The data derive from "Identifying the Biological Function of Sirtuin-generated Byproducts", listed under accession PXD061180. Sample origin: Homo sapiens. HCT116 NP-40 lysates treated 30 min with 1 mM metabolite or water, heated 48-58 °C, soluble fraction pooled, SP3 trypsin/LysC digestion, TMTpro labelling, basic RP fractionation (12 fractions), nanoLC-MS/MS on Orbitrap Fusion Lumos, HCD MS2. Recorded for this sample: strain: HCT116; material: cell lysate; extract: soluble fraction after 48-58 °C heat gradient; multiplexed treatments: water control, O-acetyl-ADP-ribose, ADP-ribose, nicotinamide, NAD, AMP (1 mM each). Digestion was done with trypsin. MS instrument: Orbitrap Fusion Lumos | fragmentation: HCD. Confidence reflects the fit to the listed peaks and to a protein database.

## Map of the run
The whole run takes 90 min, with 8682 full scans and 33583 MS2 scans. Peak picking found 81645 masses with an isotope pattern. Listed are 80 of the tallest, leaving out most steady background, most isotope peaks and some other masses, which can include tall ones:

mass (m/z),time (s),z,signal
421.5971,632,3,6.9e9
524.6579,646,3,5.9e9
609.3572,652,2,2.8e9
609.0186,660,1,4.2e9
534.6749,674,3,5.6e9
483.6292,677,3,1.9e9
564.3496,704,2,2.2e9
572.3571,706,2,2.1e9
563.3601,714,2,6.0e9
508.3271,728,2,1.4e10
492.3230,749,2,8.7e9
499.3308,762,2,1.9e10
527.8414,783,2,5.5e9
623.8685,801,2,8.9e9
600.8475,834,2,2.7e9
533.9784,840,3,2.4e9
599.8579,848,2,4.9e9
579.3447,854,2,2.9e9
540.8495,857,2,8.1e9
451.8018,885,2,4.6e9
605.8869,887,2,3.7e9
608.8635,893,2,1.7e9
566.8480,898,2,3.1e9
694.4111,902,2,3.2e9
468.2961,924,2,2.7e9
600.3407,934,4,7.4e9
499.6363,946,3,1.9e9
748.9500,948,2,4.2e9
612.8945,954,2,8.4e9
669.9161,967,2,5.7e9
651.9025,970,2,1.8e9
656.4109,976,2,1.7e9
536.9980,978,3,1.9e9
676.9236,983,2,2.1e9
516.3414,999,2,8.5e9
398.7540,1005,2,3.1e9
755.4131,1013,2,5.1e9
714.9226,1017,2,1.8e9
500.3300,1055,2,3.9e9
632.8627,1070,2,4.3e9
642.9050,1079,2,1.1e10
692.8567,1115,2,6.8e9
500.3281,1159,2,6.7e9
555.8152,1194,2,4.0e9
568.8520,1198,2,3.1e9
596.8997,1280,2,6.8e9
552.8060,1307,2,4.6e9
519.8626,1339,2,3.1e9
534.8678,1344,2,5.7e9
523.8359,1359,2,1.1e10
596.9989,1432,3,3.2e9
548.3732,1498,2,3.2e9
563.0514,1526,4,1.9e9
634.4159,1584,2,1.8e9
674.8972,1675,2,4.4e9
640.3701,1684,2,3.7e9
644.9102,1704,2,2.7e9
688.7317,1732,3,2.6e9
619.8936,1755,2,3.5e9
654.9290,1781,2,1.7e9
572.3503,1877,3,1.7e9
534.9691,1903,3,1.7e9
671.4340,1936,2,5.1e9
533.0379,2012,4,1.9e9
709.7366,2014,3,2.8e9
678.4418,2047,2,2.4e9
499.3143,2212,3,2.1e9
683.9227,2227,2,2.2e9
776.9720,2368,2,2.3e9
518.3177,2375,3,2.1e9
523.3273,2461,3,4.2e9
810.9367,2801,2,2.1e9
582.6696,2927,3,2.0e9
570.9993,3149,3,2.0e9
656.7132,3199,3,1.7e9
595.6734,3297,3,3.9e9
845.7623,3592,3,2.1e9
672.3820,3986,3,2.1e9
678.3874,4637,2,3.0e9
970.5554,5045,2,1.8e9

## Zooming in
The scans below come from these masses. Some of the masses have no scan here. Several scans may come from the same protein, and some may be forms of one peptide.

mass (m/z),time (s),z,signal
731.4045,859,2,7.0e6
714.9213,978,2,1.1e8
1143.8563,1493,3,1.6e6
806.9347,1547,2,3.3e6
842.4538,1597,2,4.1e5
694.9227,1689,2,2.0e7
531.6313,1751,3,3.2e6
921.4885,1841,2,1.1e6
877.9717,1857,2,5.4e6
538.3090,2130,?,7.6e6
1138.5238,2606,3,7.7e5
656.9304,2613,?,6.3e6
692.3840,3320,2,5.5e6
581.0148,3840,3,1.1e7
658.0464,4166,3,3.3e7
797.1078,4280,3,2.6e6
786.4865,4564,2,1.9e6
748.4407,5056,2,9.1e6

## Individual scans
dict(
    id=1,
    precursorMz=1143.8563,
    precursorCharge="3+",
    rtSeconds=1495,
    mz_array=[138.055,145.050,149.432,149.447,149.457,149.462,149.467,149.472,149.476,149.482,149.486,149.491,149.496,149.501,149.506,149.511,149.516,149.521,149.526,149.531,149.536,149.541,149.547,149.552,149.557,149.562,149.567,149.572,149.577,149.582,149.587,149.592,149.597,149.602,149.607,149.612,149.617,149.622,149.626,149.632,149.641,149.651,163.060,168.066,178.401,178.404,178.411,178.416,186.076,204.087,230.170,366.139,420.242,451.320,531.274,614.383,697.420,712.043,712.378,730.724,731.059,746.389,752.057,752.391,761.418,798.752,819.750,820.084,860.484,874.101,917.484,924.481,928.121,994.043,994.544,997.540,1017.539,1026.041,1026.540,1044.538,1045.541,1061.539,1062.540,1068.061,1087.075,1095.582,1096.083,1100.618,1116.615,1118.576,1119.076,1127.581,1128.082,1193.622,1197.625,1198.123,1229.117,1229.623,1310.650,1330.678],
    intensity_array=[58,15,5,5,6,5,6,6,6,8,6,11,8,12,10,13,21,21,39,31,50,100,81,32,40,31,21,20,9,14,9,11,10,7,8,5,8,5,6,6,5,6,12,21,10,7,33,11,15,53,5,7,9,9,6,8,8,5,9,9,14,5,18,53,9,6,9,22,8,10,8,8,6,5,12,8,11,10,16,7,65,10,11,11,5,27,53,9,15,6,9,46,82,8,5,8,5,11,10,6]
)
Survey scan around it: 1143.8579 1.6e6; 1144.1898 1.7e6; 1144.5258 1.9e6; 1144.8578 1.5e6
Annotation: 451.32 [y1 +K[TMTpro]] | 614.38 [y2 +Y] | 761.42 [y3 +M[Oxidation]] | 924.48 [y4 +Y] | 1061.54 [y5 +H] | 531.27 [y5++] | 420.24 [b1 +[TMTpro]-D] | 697.42 [y3-CH4SO] | 860.48 [y4-CH4SO] | 997.54 [y5-CH4SO] | 138.06 [HexNAc fragment oxonium] | 168.07 [HexNAc-2H2O oxonium] | 186.08 [HexNAc-H2O oxonium] | 204.09 [HexNAc oxonium] | 366.14 [HexHexNAc oxonium] | 752.06 [Y1+++] | 819.75 [Y2+++] | 1026.04 [Y0++] | 1229.12 [Y2++] | 820.08 [Y2+++ 13C] | 1026.54 [Y0++ 13C] | 1062.54 [y5 13C] | 1229.62 [Y2++ 13C]
Peptide candidates: {"[TMTpro]-DLN[Glycan:HexNAc2Hex6]ETIHYM[Oxidation]YK[TMTpro]": "90%"}
Source protein: Legumain (LGMN, Q99538)

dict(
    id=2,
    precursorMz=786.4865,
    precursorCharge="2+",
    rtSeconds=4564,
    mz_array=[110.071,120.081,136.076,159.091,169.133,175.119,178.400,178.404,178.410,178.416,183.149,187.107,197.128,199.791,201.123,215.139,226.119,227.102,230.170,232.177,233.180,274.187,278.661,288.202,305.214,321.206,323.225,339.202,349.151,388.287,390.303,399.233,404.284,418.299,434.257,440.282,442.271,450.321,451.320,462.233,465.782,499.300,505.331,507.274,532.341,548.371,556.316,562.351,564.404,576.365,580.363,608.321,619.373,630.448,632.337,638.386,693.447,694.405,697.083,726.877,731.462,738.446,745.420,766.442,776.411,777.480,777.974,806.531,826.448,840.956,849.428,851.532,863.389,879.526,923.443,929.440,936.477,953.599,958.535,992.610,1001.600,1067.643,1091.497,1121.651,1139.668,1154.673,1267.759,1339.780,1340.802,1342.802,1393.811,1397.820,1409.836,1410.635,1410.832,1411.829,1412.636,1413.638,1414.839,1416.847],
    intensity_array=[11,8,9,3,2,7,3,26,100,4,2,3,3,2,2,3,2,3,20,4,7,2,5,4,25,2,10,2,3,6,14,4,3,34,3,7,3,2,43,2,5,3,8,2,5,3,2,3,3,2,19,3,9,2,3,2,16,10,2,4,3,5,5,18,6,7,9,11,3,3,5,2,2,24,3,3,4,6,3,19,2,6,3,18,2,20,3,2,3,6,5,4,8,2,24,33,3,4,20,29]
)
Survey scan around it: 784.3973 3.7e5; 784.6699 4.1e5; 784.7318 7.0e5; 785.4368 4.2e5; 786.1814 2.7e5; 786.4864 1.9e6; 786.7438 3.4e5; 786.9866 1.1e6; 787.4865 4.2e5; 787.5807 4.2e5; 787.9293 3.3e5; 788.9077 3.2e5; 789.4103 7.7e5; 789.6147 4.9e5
Annotation: 451.32 [y1 +K[TMTpro]] | 580.36 [y2 +E] | 693.45 [y3 +L] | 806.53 [y4 +L] | 953.60 [y5 +F] | 1067.64 [y6 +N] | 1154.67 [y7 +S] | 418.30 [b1 +[TMTpro]-I] | 505.33 [b2 +S] | 619.37 [b3 +N] | 766.44 [b4 +F] | 879.53 [b5 +L] | 992.61 [b6 +L] | 1121.65 [b7 +E] | 562.35 [y2-H2O] | 390.30 [a1] | 738.45 [a4] | 851.53 [a5] | 777.48 [prec-H2O++] | 777.97 [prec-NH3++] | 349.15 [int. SNF] | 462.23 [int. SNFL] | 120.08 [immonium F] | 305.21 [cleaved tag]
Peptide candidates: {"[TMTpro]-ISNFLLEK[TMTpro]": "99%"}
Source protein: Unconventional myosin-Ie (MYO1E, Q12965) (or a close relative)

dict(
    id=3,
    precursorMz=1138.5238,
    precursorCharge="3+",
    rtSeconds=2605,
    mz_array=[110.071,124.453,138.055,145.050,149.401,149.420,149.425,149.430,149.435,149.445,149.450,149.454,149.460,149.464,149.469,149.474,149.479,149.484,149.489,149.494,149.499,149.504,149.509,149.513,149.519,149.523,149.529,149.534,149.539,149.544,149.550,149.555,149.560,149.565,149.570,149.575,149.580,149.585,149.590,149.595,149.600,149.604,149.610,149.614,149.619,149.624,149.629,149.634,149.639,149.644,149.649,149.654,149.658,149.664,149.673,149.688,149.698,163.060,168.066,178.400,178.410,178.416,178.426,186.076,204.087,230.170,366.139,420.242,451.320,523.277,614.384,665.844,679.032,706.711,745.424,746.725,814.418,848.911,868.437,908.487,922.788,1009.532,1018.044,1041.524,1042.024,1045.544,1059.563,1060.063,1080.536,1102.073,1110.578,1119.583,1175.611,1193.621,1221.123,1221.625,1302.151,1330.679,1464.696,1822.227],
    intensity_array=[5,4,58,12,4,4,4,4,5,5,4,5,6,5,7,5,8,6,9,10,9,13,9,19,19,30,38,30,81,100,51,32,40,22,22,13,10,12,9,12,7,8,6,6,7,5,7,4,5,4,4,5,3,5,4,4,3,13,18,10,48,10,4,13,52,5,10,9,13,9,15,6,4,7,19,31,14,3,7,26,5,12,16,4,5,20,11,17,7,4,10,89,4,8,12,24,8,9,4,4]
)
Annotation: 451.32 [y1 +K[TMTpro]] | 614.38 [y2 +Y] | 745.42 [y3 +M] | 908.49 [y4 +Y] | 1045.54 [y5 +H] | 523.28 [y5++] | 420.24 [b1 +[TMTpro]-D] | 1110.58 [b7-NH3] | 138.06 [HexNAc fragment oxonium] | 168.07 [HexNAc-2H2O oxonium] | 186.08 [HexNAc-H2O oxonium] | 204.09 [HexNAc oxonium] | 366.14 [HexHexNAc oxonium] | 679.03 [Y0+++] | 746.73 [Y1+++] | 814.42 [Y2+++] | 868.44 [Y3+++] | 1018.04 [Y0++] | 1119.58 [Y1++] | 1221.12 [Y2++] | 1302.15 [Y3++] | 110.07 [immonium H] | 1221.63 [Y2++ 13C]
Peptide candidates: {"[TMTpro]-DLN[Glycan:HexNAc2Hex6]ETIHYMYK[TMTpro]": "90%"}
Source protein: Legumain (LGMN, Q99538)

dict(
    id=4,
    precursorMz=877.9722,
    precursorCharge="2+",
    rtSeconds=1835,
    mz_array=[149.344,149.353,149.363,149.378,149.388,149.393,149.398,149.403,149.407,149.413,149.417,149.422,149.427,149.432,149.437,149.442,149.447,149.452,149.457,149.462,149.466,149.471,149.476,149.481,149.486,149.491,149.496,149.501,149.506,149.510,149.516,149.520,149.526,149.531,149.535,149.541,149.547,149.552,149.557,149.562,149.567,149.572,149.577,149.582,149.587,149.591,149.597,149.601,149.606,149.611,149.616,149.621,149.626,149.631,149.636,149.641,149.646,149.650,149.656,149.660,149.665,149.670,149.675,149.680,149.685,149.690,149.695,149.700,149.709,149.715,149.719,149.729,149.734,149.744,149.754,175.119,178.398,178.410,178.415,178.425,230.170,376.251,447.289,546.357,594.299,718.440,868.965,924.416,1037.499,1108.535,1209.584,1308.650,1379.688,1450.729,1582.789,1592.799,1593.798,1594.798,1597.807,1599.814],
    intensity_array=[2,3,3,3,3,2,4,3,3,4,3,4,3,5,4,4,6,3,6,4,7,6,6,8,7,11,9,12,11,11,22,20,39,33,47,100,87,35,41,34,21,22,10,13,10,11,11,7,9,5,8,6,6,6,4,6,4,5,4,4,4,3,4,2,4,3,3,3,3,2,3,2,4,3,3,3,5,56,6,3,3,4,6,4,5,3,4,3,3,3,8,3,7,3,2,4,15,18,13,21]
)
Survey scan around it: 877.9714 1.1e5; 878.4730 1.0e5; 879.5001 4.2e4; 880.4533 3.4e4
Annotation: 175.12 [y1 +R] | 594.30 [y5] | 924.42 [y8 +NSE] | 1037.50 [y9 +L] | 1108.54 [y10 +A] | 1209.58 [y11 +T] | 1308.65 [y12 +V] | 1379.69 [y13 +A] | 376.25 [b1 +[TMTpro]-A] | 447.29 [b2 +A] | 546.36 [b3 +V] | 718.44 [b5 +TA] | 868.97 [prec-H2O++]
Peptide candidates: {"[TMTpro]-AAVTALNSESNFAR": "85%"}
Source protein: Citrate synthase, mitochondrial (CS, O75390)

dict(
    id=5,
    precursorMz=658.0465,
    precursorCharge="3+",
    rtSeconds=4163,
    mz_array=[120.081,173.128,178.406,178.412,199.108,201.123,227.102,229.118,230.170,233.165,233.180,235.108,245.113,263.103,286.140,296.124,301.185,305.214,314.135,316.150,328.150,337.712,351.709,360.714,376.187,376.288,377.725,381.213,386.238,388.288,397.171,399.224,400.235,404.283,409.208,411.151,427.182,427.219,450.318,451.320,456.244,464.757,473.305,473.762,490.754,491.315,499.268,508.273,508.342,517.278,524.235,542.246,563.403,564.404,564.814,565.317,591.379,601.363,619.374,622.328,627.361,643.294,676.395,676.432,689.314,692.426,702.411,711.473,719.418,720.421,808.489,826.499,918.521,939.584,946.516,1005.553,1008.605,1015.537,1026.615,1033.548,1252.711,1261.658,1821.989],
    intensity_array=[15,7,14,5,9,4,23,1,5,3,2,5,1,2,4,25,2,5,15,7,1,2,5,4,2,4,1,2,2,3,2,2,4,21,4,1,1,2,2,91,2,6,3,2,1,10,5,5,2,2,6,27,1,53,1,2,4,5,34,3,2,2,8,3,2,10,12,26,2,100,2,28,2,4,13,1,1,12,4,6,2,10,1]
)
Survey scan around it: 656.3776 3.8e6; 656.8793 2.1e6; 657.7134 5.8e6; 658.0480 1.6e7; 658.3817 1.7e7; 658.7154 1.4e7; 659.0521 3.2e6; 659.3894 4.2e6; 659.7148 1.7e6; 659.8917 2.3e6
Annotation: 451.32 [y1 +K[TMTpro]] | 564.40 [y2 +L] | 711.47 [y3 +F] | 826.50 [y4 +D] | 939.58 [y5 +L] | 1026.62 [y6 +S] | 1252.71 [y8 +PE] | 404.28 [b1 +[TMTpro]-V] | 491.32 [b2 +S] | 619.37 [b3 +Q] | 720.42 [b4 +T] | 946.52 [b6 +PE] | 1033.55 [b7 +S] | 1261.66 [b9 +LD] | 808.49 [y4-H2O] | 1008.61 [y6-H2O] | 473.31 [b2-H2O] | 601.36 [b3-H2O] | 702.41 [b4-H2O] | 1015.54 [b7-H2O] | 376.29 [a1] | 591.38 [a3] | 692.43 [a4] | 918.52 [a6] | 1005.55 [a7] | 173.13 [int. SL-CO] | 199.11 [int. TP] | 201.12 [int. SL] | 227.10 [int. PE] | 229.12 [int. LD] | 235.11 [int. DF-CO] | 263.10 [int. DF] | 296.12 [int. PES-H2O] | 314.14 [int. PES] | 316.15 [int. SLD] | 328.15 [int. TPE] | 376.19 [int. LDF] | 427.22 [int. PESL] | 542.25 [int. PESLD] | 689.31 [int. PESLDF] | 120.08 [immonium F] | 305.21 [cleaved tag]
Peptide candidates: {"[TMTpro]-VSQTPESLDFLK[TMTpro]": "99%"}
Source protein: Unconventional myosin-Ie (MYO1E, Q12965)

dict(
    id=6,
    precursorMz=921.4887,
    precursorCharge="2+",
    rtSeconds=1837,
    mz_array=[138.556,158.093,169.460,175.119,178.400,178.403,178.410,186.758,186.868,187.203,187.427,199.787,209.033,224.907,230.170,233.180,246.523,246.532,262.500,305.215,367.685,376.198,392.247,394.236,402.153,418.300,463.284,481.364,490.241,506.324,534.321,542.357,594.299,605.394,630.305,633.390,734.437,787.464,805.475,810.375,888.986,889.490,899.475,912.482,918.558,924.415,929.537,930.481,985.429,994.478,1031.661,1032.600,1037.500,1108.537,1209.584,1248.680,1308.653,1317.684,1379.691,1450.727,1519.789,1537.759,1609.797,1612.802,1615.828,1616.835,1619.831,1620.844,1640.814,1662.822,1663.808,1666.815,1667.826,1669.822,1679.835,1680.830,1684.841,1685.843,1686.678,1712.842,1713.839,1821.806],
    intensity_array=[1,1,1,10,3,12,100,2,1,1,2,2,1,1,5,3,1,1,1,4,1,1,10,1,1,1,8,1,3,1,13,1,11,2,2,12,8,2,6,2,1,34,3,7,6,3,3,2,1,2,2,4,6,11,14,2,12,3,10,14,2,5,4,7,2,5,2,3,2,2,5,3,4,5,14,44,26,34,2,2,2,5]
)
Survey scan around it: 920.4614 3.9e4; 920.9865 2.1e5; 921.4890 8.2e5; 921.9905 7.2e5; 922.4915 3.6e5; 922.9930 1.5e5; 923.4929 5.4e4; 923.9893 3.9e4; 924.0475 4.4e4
Relative to scan 4, this peptide measures about 87.03 Da heavier. Shared peaks include scan 4's y1, y5, y8, y9, y10, y11, y12 and y13. Shifted by that mass: that scan's b1 to 463.28 (b2 here), b2 to 534.32 (b3 here), b3 to 633.39 (b4 here), b5 to 805.48 (b6 here).
Annotation: 175.12 [y1 +R] | 594.30 [y5] | 810.38 [y7 +SE] | 924.42 [y8 +N] | 1037.50 [y9 +L] | 1108.54 [y10 +A] | 1209.58 [y11 +T] | 1308.65 [y12 +V] | 1379.69 [y13 +A] | 1450.73 [y14 +A] | 392.25 [b1 +[TMTpro]-S] | 463.28 [b2 +A] | 534.32 [b3 +A] | 633.39 [b4 +V] | 734.44 [b5 +T] | 805.48 [b6 +A] | 918.56 [b7 +L] | 1032.60 [b8 +N] | 1248.68 [b10 +SE] | 158.09 [y1-NH3] | 376.20 [y3-NH3] | 490.24 [y4-NH3] | 787.46 [b6-H2O] | 506.32 [a3] | 605.39 [a4] | 912.48 [prec-H2O++] | 305.22 [cleaved tag]
Peptide candidates: {"[TMTpro]-SAAVTALNSESNFAR": "99%"}
Source protein: Citrate synthase, mitochondrial (CS, O75390)

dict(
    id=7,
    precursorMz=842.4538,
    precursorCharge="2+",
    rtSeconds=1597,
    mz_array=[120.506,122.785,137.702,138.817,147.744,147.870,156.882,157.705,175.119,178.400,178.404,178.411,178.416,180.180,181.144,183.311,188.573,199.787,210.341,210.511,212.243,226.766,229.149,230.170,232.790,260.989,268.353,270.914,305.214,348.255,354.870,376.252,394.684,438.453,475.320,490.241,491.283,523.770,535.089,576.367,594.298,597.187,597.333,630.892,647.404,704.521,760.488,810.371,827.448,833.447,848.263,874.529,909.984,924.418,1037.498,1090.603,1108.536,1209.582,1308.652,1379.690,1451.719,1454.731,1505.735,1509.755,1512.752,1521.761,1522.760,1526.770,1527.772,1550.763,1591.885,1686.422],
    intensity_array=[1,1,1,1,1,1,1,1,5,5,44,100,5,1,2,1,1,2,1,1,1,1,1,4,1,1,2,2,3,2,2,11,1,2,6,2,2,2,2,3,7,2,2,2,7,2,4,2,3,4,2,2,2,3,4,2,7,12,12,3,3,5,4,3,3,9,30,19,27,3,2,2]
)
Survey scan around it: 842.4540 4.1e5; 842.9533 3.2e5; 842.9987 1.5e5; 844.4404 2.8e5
Compared with scan 4, this peptide measures about 71.04 Da lighter. The peaks in common include scan 4's b1, y1, y5, y8, y9, y10, y11 and y12. Moved by the same mass: scan 4's b3 to 475.32 (b2 here), b5 to 647.40 (b4 here).
Annotation: 175.12 [y1 +R] | 594.30 [y5] | 810.37 [y7 +SE] | 924.42 [y8 +N] | 1037.50 [y9 +L] | 1108.54 [y10 +A] | 1209.58 [y11 +T] | 1308.65 [y12 +V] | 376.25 [b1 +[TMTpro]-A] | 475.32 [b2 +V] | 576.37 [b3 +T] | 647.40 [b4 +A] | 760.49 [b5 +L] | 874.53 [b6 +N] | 1090.60 [b8 +SE] | 490.24 [y4-NH3] | 348.26 [a1] | 833.45 [prec-H2O++] | 305.21 [cleaved tag]
Peptide candidates: {"[TMTpro]-AVTALNSESNFAR": "99%"}
Source protein: Citrate synthase, mitochondrial (CS, O75390)

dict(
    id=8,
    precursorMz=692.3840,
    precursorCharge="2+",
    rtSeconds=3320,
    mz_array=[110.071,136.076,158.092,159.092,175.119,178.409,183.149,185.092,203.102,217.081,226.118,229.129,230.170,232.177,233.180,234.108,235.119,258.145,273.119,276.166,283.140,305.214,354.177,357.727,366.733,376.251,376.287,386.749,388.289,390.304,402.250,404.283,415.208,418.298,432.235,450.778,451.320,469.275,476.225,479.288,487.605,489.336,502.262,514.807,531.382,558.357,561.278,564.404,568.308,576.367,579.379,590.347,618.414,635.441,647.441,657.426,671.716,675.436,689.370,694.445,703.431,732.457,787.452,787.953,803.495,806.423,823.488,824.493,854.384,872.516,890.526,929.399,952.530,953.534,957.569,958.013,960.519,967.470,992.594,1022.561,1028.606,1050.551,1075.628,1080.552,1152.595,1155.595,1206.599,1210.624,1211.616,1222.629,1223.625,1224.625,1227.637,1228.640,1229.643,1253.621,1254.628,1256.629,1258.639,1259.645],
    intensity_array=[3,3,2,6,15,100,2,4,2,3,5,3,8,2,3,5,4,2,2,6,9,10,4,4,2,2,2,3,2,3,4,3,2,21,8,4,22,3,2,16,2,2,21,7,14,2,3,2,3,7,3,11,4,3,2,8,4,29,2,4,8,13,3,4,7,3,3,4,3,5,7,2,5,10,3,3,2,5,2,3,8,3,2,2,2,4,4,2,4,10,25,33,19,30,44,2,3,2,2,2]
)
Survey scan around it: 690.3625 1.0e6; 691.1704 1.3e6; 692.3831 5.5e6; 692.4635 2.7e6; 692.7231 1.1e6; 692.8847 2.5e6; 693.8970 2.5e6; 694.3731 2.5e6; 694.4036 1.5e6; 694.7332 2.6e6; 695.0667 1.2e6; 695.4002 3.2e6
Annotation: 175.12 [y1 +R] | 432.24 [y3 +WA] | 561.28 [y4 +E] | 418.30 [b1 +[TMTpro]-L] | 531.38 [b2 +L] | 694.45 [b3 +Y] | 823.49 [b4 +E] | 952.53 [b5 +E] | 158.09 [y1-NH3] | 229.13 [y2-NH3] | 415.21 [y3-NH3] | 390.30 [a1] | 136.08 [immonium Y] | 159.09 [immonium W] | 305.21 [cleaved tag]
Peptide candidates: {"[TMTpro]-LLYEEWAR": "75%"}
Source protein: Anoctamin-1 (ANO1, Q5XXA6), if the peptide is right

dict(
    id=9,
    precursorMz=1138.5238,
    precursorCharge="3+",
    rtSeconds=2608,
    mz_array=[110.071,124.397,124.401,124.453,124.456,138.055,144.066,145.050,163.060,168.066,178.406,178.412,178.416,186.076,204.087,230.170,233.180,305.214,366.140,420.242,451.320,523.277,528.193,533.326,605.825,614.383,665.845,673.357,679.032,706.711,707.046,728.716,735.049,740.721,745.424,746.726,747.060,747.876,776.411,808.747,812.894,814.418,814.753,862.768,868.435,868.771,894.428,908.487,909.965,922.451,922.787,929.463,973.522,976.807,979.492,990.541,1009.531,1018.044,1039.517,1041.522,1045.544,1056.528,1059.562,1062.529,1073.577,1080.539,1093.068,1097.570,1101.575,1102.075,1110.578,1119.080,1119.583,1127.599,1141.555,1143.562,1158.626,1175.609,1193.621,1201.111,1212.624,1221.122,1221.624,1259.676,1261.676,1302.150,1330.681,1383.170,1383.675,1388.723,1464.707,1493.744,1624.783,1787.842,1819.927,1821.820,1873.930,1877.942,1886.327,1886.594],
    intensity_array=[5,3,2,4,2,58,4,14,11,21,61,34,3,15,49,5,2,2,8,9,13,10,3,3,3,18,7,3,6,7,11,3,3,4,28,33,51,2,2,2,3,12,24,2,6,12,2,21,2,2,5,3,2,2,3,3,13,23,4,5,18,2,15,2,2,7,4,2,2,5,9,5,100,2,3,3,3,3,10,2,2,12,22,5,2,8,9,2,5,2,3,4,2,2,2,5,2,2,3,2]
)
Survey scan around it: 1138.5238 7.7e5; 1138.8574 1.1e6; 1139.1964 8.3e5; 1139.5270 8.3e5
Annotation: 451.32 [y1 +K[TMTpro]] | 614.38 [y2 +Y] | 745.42 [y3 +M] | 908.49 [y4 +Y] | 1045.54 [y5 +H] | 523.28 [y5++] | 1158.63 [y6 +I] | 1259.68 [y7 +T] | 1388.72 [y8 +E] | 420.24 [b1 +[TMTpro]-D] | 533.33 [b2 +L] | 776.41 [b4 +NE] | 990.54 [b6 +TI] | 1127.60 [b7 +H] | 973.52 [b6-NH3] | 1110.58 [b7-NH3] | 138.06 [HexNAc fragment oxonium] | 144.07 [HexNAc fragment oxonium] | 168.07 [HexNAc-2H2O oxonium] | 186.08 [HexNAc-H2O oxonium] | 204.09 [HexNAc oxonium] | 366.14 [HexHexNAc oxonium] | 528.19 [Hex2HexNAc oxonium] | 679.03 [Y0+++] | 746.73 [Y1+++] | 814.42 [Y2+++] | 868.44 [Y3+++] | 922.45 [Y4+++] | 1018.04 [Y0++] | 1119.58 [Y1++] | 1221.12 [Y2++] | 1302.15 [Y3++] | 1383.17 [Y4++] | 110.07 [immonium H] | 305.21 [cleaved tag] | 747.06 [Y1+++ 13C] | 814.75 [Y2+++ 13C] | 868.77 [Y3+++ 13C] | 922.79 [Y4+++ 13C] | 1221.62 [Y2++ 13C] | 1383.68 [Y4++ 13C]
Peptide candidates: {"[TMTpro]-DLN[Glycan:HexNAc2Hex6]ETIHYMYK[TMTpro]": "90%"}
Source protein: Legumain (LGMN, Q99538)

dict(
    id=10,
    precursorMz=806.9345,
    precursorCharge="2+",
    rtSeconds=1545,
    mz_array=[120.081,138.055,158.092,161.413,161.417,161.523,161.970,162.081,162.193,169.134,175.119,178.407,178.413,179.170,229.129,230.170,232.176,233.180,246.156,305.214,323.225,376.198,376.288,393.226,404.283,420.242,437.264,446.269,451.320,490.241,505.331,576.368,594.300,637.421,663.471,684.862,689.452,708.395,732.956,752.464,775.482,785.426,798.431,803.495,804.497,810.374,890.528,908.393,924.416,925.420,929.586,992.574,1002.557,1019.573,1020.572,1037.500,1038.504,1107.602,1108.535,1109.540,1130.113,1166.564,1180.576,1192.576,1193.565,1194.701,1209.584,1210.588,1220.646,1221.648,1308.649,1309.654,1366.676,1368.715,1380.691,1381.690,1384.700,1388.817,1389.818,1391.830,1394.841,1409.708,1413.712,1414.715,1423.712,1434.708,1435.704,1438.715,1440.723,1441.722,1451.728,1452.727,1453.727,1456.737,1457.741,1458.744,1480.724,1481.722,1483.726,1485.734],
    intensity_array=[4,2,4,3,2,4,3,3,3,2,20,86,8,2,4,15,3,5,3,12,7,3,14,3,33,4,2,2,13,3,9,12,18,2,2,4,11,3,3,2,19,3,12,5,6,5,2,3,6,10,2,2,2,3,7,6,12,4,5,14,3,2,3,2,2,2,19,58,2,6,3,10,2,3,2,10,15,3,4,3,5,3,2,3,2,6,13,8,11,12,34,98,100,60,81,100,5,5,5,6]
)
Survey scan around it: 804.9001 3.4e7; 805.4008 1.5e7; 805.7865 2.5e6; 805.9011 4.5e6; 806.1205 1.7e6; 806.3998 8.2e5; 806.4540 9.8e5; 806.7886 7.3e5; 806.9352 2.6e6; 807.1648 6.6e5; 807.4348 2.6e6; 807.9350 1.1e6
Compared with scan 7, the neutral mass is about 71.04 Da lighter. The peaks in common include that scan's y1, y5, y7, y8, y9, y10 and y11. Shifted by that mass: scan 7's b2 to 404.28 (b1 here), b3 to 505.33 (b2 here), b4 to 576.37 (b3 here), b5 to 689.45 (b4 here), b6 to 803.50 (b5 here).
Annotation: 175.12 [y1 +R] | 246.16 [y2 +A] | 393.23 [y3 +F] | 594.30 [y5 +SN] | 810.37 [y7 +SE] | 924.42 [y8 +N] | 1037.50 [y9 +L] | 1108.54 [y10 +A] | 1209.58 [y11 +T] | 404.28 [b1 +[TMTpro]-V] | 505.33 [b2 +T] | 576.37 [b3 +A] | 689.45 [b4 +L] | 803.50 [b5 +N] | 890.53 [b6 +S] | 1019.57 [b7 +E] | 1220.65 [b9 +SN] | 158.09 [y1-NH3] | 229.13 [y2-NH3] | 376.20 [y3-NH3] | 490.24 [y4-NH3] | 376.29 [a1] | 120.08 [immonium F] | 305.21 [cleaved tag]
Peptide candidates: {"[TMTpro]-VTALNSESNFAR": "99%"}
Source protein: Citrate synthase, mitochondrial (CS, O75390)

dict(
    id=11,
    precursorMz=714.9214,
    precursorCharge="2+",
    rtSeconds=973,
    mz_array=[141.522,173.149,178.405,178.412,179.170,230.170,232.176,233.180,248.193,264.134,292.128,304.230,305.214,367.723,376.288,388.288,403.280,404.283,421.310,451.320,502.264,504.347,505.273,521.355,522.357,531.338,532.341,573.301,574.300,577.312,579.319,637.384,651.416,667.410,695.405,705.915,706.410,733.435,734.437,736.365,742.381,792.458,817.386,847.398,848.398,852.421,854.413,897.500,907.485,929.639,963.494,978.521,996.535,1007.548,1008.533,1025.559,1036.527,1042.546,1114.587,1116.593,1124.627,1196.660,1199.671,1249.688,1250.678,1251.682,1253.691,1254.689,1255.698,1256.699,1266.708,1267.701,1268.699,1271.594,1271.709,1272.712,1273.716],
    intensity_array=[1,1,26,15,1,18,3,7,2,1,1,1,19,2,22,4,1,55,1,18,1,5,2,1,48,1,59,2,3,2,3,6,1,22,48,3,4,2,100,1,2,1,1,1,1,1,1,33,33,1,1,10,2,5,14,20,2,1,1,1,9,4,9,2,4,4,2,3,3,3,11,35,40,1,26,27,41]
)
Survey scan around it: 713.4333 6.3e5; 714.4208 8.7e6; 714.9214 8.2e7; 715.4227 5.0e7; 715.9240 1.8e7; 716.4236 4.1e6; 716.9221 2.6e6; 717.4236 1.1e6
Annotation: 451.32 [y1 +K[TMTpro]] | 522.36 [y2 +A] | 637.38 [y3 +D] | 734.44 [y4 +P] | 367.72 [y4++] | 897.50 [y5 +Y] | 1025.56 [y6 +Q] | 404.28 [b1 +[TMTpro]-V] | 532.34 [b2 +Q] | 695.41 [b3 +Y] | 792.46 [b4 +P] | 907.49 [b5 +D] | 978.52 [b6 +A] | 1007.55 [y6-H2O] | 1008.53 [y6-NH3] | 376.29 [a1] | 504.35 [a2] | 667.41 [a3] | 705.92 [prec-H2O++] | 706.41 [prec-NH3++] | 264.13 [int. QY-CO] | 292.13 [int. QY] | 305.21 [cleaved tag]
Peptide candidates: {"[TMTpro]-VQYPDAK[TMTpro]": "99%"}
Source protein: E3 ubiquitin-protein ligase ARIH1 (ARIH1, Q9Y4X5)

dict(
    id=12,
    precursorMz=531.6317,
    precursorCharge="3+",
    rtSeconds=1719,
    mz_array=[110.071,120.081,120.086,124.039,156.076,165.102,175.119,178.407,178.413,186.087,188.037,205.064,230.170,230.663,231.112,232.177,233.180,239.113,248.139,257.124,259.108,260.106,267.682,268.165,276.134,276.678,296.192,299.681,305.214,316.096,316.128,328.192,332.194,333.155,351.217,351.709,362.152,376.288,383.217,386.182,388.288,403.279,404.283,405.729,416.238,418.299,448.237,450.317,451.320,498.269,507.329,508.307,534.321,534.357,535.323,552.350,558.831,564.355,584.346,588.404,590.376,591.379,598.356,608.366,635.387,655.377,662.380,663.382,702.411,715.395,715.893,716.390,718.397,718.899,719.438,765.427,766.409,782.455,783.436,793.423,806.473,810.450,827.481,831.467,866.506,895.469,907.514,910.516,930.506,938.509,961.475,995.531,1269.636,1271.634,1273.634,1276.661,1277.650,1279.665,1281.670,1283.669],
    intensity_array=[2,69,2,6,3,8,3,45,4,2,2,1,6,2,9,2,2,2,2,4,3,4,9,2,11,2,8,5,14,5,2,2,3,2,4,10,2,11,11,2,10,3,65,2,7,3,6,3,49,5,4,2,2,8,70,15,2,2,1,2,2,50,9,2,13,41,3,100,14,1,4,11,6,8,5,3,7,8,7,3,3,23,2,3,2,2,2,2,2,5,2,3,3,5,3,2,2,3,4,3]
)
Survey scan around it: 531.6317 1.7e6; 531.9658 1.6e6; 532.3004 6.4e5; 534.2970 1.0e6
Annotation: 451.32 [y1 +K[TMTpro]] | 598.36 [y2 +M[Oxidation]] | 299.68 [y2++] | 655.38 [y3 +G] | 328.19 [y3++] | 783.44 [y4 +Q] | 930.51 [y5 +F] | 404.28 [b1 +[TMTpro]-V] | 535.32 [b2 +M] | 663.38 [b3 +Q] | 810.45 [b4 +F] | 938.51 [b5 +Q] | 995.53 [b6 +G] | 534.36 [y2-CH4SO] | 267.68 [y2-CH4SO++] | 591.38 [y3-CH4SO] | 296.19 [y3-CH4SO++] | 719.44 [y4-CH4SO] | 765.43 [y4-H2O] | 766.41 [y4-NH3] | 866.51 [y5-CH4SO] | 793.42 [b4-NH3] | 376.29 [a1] | 507.33 [a2] | 635.39 [a3] | 782.46 [a4] | 910.52 [a5] | 186.09 [int. QG] | 205.06 [int. GM[Oxidation]] | 248.14 [int. QF-CO] | 260.11 [int. MQ] | 276.13 [int. QF] | 333.16 [int. FQG] | 120.08 [immonium F] | 305.21 [cleaved tag]
Peptide candidates: {"[TMTpro]-VMQFQGM[Oxidation]K[TMTpro]": "99%"}
Source protein: Legumain (LGMN, Q99538)

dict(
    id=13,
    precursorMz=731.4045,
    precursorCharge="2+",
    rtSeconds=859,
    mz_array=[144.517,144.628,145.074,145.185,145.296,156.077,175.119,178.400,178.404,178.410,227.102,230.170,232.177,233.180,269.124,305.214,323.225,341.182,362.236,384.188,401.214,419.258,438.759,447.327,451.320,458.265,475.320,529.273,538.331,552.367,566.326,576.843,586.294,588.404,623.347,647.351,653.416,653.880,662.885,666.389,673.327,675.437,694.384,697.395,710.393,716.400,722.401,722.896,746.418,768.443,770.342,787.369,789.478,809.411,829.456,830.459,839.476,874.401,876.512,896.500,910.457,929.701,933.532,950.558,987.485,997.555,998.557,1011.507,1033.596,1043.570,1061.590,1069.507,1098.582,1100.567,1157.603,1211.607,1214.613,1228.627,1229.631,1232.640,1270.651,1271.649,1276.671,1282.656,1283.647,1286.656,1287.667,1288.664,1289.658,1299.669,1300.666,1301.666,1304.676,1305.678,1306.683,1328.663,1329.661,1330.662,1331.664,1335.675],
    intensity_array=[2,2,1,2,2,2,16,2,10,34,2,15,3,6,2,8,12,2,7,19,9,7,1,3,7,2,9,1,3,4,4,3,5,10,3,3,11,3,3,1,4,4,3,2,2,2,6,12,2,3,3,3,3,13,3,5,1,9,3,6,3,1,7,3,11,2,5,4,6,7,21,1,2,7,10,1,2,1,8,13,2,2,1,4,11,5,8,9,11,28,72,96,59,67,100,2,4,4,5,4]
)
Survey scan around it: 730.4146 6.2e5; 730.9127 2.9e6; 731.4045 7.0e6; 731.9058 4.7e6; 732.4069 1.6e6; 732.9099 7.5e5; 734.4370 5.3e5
Annotation: 175.12 [y1 +R] | 401.21 [y3 +PE] | 529.27 [y4 +Q] | 586.29 [y5 +G] | 673.33 [y6 +S] | 787.37 [y7 +N] | 874.40 [y8 +S] | 987.49 [y9 +L] | 1100.57 [y10 +L] | 362.24 [b1 +[TMTpro]-G] | 475.32 [b2 +L] | 588.40 [b3 +L] | 675.44 [b4 +S] | 789.48 [b5 +N] | 876.51 [b6 +S] | 933.53 [b7 +G] | 1061.59 [b8 +Q] | 384.19 [y3-NH3] | 770.34 [y7-NH3] | 1270.65 [b10-NH3] | 447.33 [a2] | 1033.60 [a8] | 722.40 [prec-H2O++] | 722.90 [prec-NH3++] | 305.21 [cleaved tag] | 1271.65 [b10-NH3 13C]
Peptide candidates: {"[TMTpro]-GLLSNSGQPER": "99%"}
Source protein: Ras GTPase-activating protein-binding protein 2 (G3BP2, Q9UN86)

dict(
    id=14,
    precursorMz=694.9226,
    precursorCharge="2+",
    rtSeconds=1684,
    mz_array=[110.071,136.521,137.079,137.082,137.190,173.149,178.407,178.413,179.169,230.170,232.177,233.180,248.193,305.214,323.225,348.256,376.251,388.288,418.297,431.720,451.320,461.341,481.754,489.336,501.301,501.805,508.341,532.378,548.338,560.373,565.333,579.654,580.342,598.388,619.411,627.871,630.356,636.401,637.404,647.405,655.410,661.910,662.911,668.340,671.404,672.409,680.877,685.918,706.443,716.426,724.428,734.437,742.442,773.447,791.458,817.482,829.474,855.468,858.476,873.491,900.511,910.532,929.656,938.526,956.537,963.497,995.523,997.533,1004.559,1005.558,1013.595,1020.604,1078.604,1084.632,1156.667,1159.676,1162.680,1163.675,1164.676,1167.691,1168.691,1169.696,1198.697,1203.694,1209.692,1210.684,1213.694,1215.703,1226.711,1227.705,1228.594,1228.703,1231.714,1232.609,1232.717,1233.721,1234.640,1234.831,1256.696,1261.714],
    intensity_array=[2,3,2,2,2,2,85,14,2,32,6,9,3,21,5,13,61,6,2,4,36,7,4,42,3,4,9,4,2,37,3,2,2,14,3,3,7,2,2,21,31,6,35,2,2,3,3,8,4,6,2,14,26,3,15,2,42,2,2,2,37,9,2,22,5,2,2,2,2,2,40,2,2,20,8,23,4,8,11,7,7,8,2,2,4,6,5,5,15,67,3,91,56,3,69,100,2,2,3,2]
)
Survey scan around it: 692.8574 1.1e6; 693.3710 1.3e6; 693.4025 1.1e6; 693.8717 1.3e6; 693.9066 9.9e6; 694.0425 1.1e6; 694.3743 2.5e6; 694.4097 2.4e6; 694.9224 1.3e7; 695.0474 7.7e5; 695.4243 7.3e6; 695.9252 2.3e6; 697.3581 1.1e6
Annotation: 451.32 [y1 +K[TMTpro]] | 598.39 [y2 +F] | 655.41 [y3 +G] | 742.44 [y4 +S] | 829.47 [y5 +S] | 900.51 [y6 +A] | 1013.60 [y7 +L] | 376.25 [b1 +[TMTpro]-A] | 489.34 [b2 +L] | 560.37 [b3 +A] | 647.41 [b4 +S] | 734.44 [b5 +S] | 791.46 [b6 +G] | 938.53 [b7 +F] | 637.40 [y3-H2O] | 724.43 [y4-H2O] | 716.43 [b5-H2O] | 773.45 [b6-H2O] | 348.26 [a1] | 461.34 [a2] | 532.38 [a3] | 619.41 [a4] | 706.44 [a5] | 910.53 [a7] | 685.92 [prec-H2O++] | 305.21 [cleaved tag]
Peptide candidates: {"[TMTpro]-ALASSGFK[TMTpro]": "99%"}
Source protein: Interferon regulatory factor 2-binding protein 1 (IRF2BP1, Q8IU81)

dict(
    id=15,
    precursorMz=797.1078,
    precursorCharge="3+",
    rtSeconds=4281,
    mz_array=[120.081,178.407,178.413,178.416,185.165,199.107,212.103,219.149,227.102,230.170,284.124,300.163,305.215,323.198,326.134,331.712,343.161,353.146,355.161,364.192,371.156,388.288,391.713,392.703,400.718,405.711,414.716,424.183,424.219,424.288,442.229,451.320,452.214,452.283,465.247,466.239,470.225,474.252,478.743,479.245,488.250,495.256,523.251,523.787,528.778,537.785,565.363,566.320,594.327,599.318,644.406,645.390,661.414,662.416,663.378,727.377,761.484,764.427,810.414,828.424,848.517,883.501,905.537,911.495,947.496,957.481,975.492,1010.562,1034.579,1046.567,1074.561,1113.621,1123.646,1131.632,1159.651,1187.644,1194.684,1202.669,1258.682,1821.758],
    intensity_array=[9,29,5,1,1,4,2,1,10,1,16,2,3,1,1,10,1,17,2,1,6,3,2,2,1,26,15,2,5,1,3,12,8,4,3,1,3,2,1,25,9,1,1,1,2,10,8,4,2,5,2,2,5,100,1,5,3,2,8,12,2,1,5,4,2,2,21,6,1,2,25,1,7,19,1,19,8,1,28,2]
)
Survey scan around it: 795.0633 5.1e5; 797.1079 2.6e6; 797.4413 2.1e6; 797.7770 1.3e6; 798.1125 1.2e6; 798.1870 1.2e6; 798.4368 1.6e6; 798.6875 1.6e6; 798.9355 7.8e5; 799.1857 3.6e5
Annotation: 451.32 [y1 +K[TMTpro]] | 565.36 [y2 +N] | 662.42 [y3 +P] | 331.71 [y3++] | 761.48 [y4 +V] | 848.52 [y5 +S] | 905.54 [y6 +G] | 1034.58 [y7 +E] | 1131.63 [y8 +P] | 566.32 [y8++] | 1202.67 [y9 +A] | 452.28 [b1 +[TMTpro]-F] | 599.32 [b2 +M[Oxidation]] | 727.38 [b3 +Q] | 828.42 [b4 +T] | 975.49 [b5 +F] | 1074.56 [b6 +V] | 1187.64 [b7 +L] | 1258.68 [b8 +A] | 644.41 [y3-H2O] | 645.39 [y3-NH3] | 323.20 [y3-NH3++] | 1113.62 [y8-H2O] | 663.38 [b3-CH4SO] | 764.43 [b4-CH4SO] | 810.41 [b4-H2O] | 911.50 [b5-CH4SO] | 957.48 [b5-H2O] | 1010.56 [b6-CH4SO] | 1123.65 [b7-CH4SO] | 1194.68 [b8-CH4SO] | 424.29 [a1] | 947.50 [a5] | 1046.57 [a6] | 1159.65 [a7] | 199.11 [int. PE-CO] | 212.10 [int. PN] | 227.10 [int. PE] | 284.12 [int. PEG] | 355.16 [int. APEG] | 371.16 [int. PEGS] | 470.23 [int. PEGSV] | 120.08 [immonium F] | 305.22 [cleaved tag]
Peptide candidates: {"[TMTpro]-FM[Oxidation]QTFVLAPEGSVPNK[TMTpro]": "99%"}
Source protein: Ras GTPase-activating protein-binding protein 2 (G3BP2, Q9UN86)

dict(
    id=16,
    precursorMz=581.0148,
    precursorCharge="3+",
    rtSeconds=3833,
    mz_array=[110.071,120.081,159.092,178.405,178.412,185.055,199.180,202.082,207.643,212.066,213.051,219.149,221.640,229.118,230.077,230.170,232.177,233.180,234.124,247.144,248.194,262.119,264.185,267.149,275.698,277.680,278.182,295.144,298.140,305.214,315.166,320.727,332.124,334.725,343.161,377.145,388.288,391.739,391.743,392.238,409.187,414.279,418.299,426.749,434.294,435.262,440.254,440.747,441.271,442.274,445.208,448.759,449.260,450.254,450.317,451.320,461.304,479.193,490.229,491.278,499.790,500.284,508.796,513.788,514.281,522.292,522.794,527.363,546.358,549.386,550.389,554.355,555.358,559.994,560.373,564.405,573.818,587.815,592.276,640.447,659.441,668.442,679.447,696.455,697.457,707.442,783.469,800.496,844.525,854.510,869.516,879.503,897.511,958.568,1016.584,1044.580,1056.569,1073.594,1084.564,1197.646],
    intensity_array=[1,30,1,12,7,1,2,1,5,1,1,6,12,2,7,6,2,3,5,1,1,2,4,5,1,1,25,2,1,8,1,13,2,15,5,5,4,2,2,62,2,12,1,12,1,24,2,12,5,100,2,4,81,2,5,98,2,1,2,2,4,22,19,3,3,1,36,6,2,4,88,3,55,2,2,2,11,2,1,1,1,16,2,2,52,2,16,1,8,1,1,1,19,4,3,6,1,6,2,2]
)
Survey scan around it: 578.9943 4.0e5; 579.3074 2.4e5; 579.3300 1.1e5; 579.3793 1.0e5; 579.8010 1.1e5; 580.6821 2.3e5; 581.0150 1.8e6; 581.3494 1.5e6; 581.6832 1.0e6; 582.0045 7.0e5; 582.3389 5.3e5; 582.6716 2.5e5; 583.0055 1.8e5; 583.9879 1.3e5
Annotation: 451.32 [y1 +K[TMTpro]] | 550.39 [y2 +V] | 275.70 [y2++] | 697.46 [y3 +F] | 844.53 [y4 +F] | 958.57 [y5 +N] | 1073.59 [y6 +D] | 442.27 [b1 +[TMTpro]-H] | 221.64 [b1++] | 555.36 [b2 +I] | 278.18 [b2++] | 668.44 [b3 +I] | 334.73 [b3++] | 783.47 [b4 +D] | 392.24 [b4++] | 897.51 [b5 +N] | 449.26 [b5++] | 1044.58 [b6 +F] | 522.79 [b6++] | 434.29 [y1-NH3] | 679.45 [y3-H2O] | 1056.57 [y6-NH3] | 879.50 [b5-H2O] | 440.25 [b5-H2O++] | 440.75 [b5-NH3++] | 513.79 [b6-H2O++] | 514.28 [b6-NH3++] | 587.82 [b7-NH3++] | 414.28 [a1] | 527.36 [a2] | 640.45 [a3] | 869.52 [a5] | 1016.58 [a6] | 202.08 [int. DN-CO] | 219.15 [int. FV-CO] | 229.12 [int. ID] | 230.08 [int. DN] | 234.12 [int. NF-CO] | 247.14 [int. FV] | 262.12 [int. NF] | 267.15 [int. FF-CO] | 295.14 [int. FF] | 343.16 [int. IDN] | 377.15 [int. DNF] | 409.19 [int. NFF] | 490.23 [int. IDNF] | 110.07 [immonium H] | 120.08 [immonium F] | 305.21 [cleaved tag]
Peptide candidates: {"[TMTpro]-HIIDNFFVK[TMTpro]": "99%"}
Source protein: Transcription intermediary factor 1-alpha (TRIM24, O15164)

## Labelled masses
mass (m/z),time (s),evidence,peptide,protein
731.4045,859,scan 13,[TMTpro]-GLLSNSGQPER,G3BP2
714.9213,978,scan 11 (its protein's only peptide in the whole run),[TMTpro]-VQYPDAK[TMTpro],ARIH1 (rests on one peptide)
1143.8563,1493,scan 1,[TMTpro]-DLN[Glycan:HexNAc2Hex6]ETIHYM[Oxidation]YK[TMTpro],LGMN
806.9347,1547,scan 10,[TMTpro]-VTALNSESNFAR,CS
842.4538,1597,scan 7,[TMTpro]-AVTALNSESNFAR,CS
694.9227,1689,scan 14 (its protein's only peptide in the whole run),[TMTpro]-ALASSGFK[TMTpro],IRF2BP1 (rests on one peptide)
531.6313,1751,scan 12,[TMTpro]-VMQFQGM[Oxidation]K[TMTpro],LGMN
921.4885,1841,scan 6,[TMTpro]-SAAVTALNSESNFAR,CS
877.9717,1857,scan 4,[TMTpro]-AAVTALNSESNFAR,CS
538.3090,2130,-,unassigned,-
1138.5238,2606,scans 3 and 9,[TMTpro]-DLN[Glycan:HexNAc2Hex6]ETIHYMYK[TMTpro],LGMN
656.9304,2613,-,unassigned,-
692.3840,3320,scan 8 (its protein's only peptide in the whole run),[TMTpro]-LLYEEWAR (uncertain),"ANO1, if the peptide is right (rests on one peptide)"
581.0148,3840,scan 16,[TMTpro]-HIIDNFFVK[TMTpro],TRIM24
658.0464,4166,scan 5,[TMTpro]-VSQTPESLDFLK[TMTpro],MYO1E
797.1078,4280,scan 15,[TMTpro]-FM[Oxidation]QTFVLAPEGSVPNK[TMTpro],G3BP2
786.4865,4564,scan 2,[TMTpro]-ISNFLLEK[TMTpro],MYO1E (or a close relative)
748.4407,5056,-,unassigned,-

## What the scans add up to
- Scans 1, 3, 9 and 12: 2 peptides of Legumain (LGMN, Q99538). These scans cover residues 165-175 and 280-287 of its 433 residues.
- Scans 2 and 5: 2 peptides of Unconventional myosin-Ie (MYO1E, Q12965). These scans cover residues 189-196 and 1008-1019 of its 1108 residues. 1 of the peptides could also come from a close relative.
- Scans 4, 6, 7 and 10: 4 peptides of Citrate synthase, mitochondrial (CS, O75390). These scans cover residues 169-183 of its 466 residues.
- Scans 13 and 15: 2 peptides of Ras GTPase-activating protein-binding protein 2 (G3BP2, Q9UN86). These scans cover residues 96-106 and 108-123 of its 482 residues.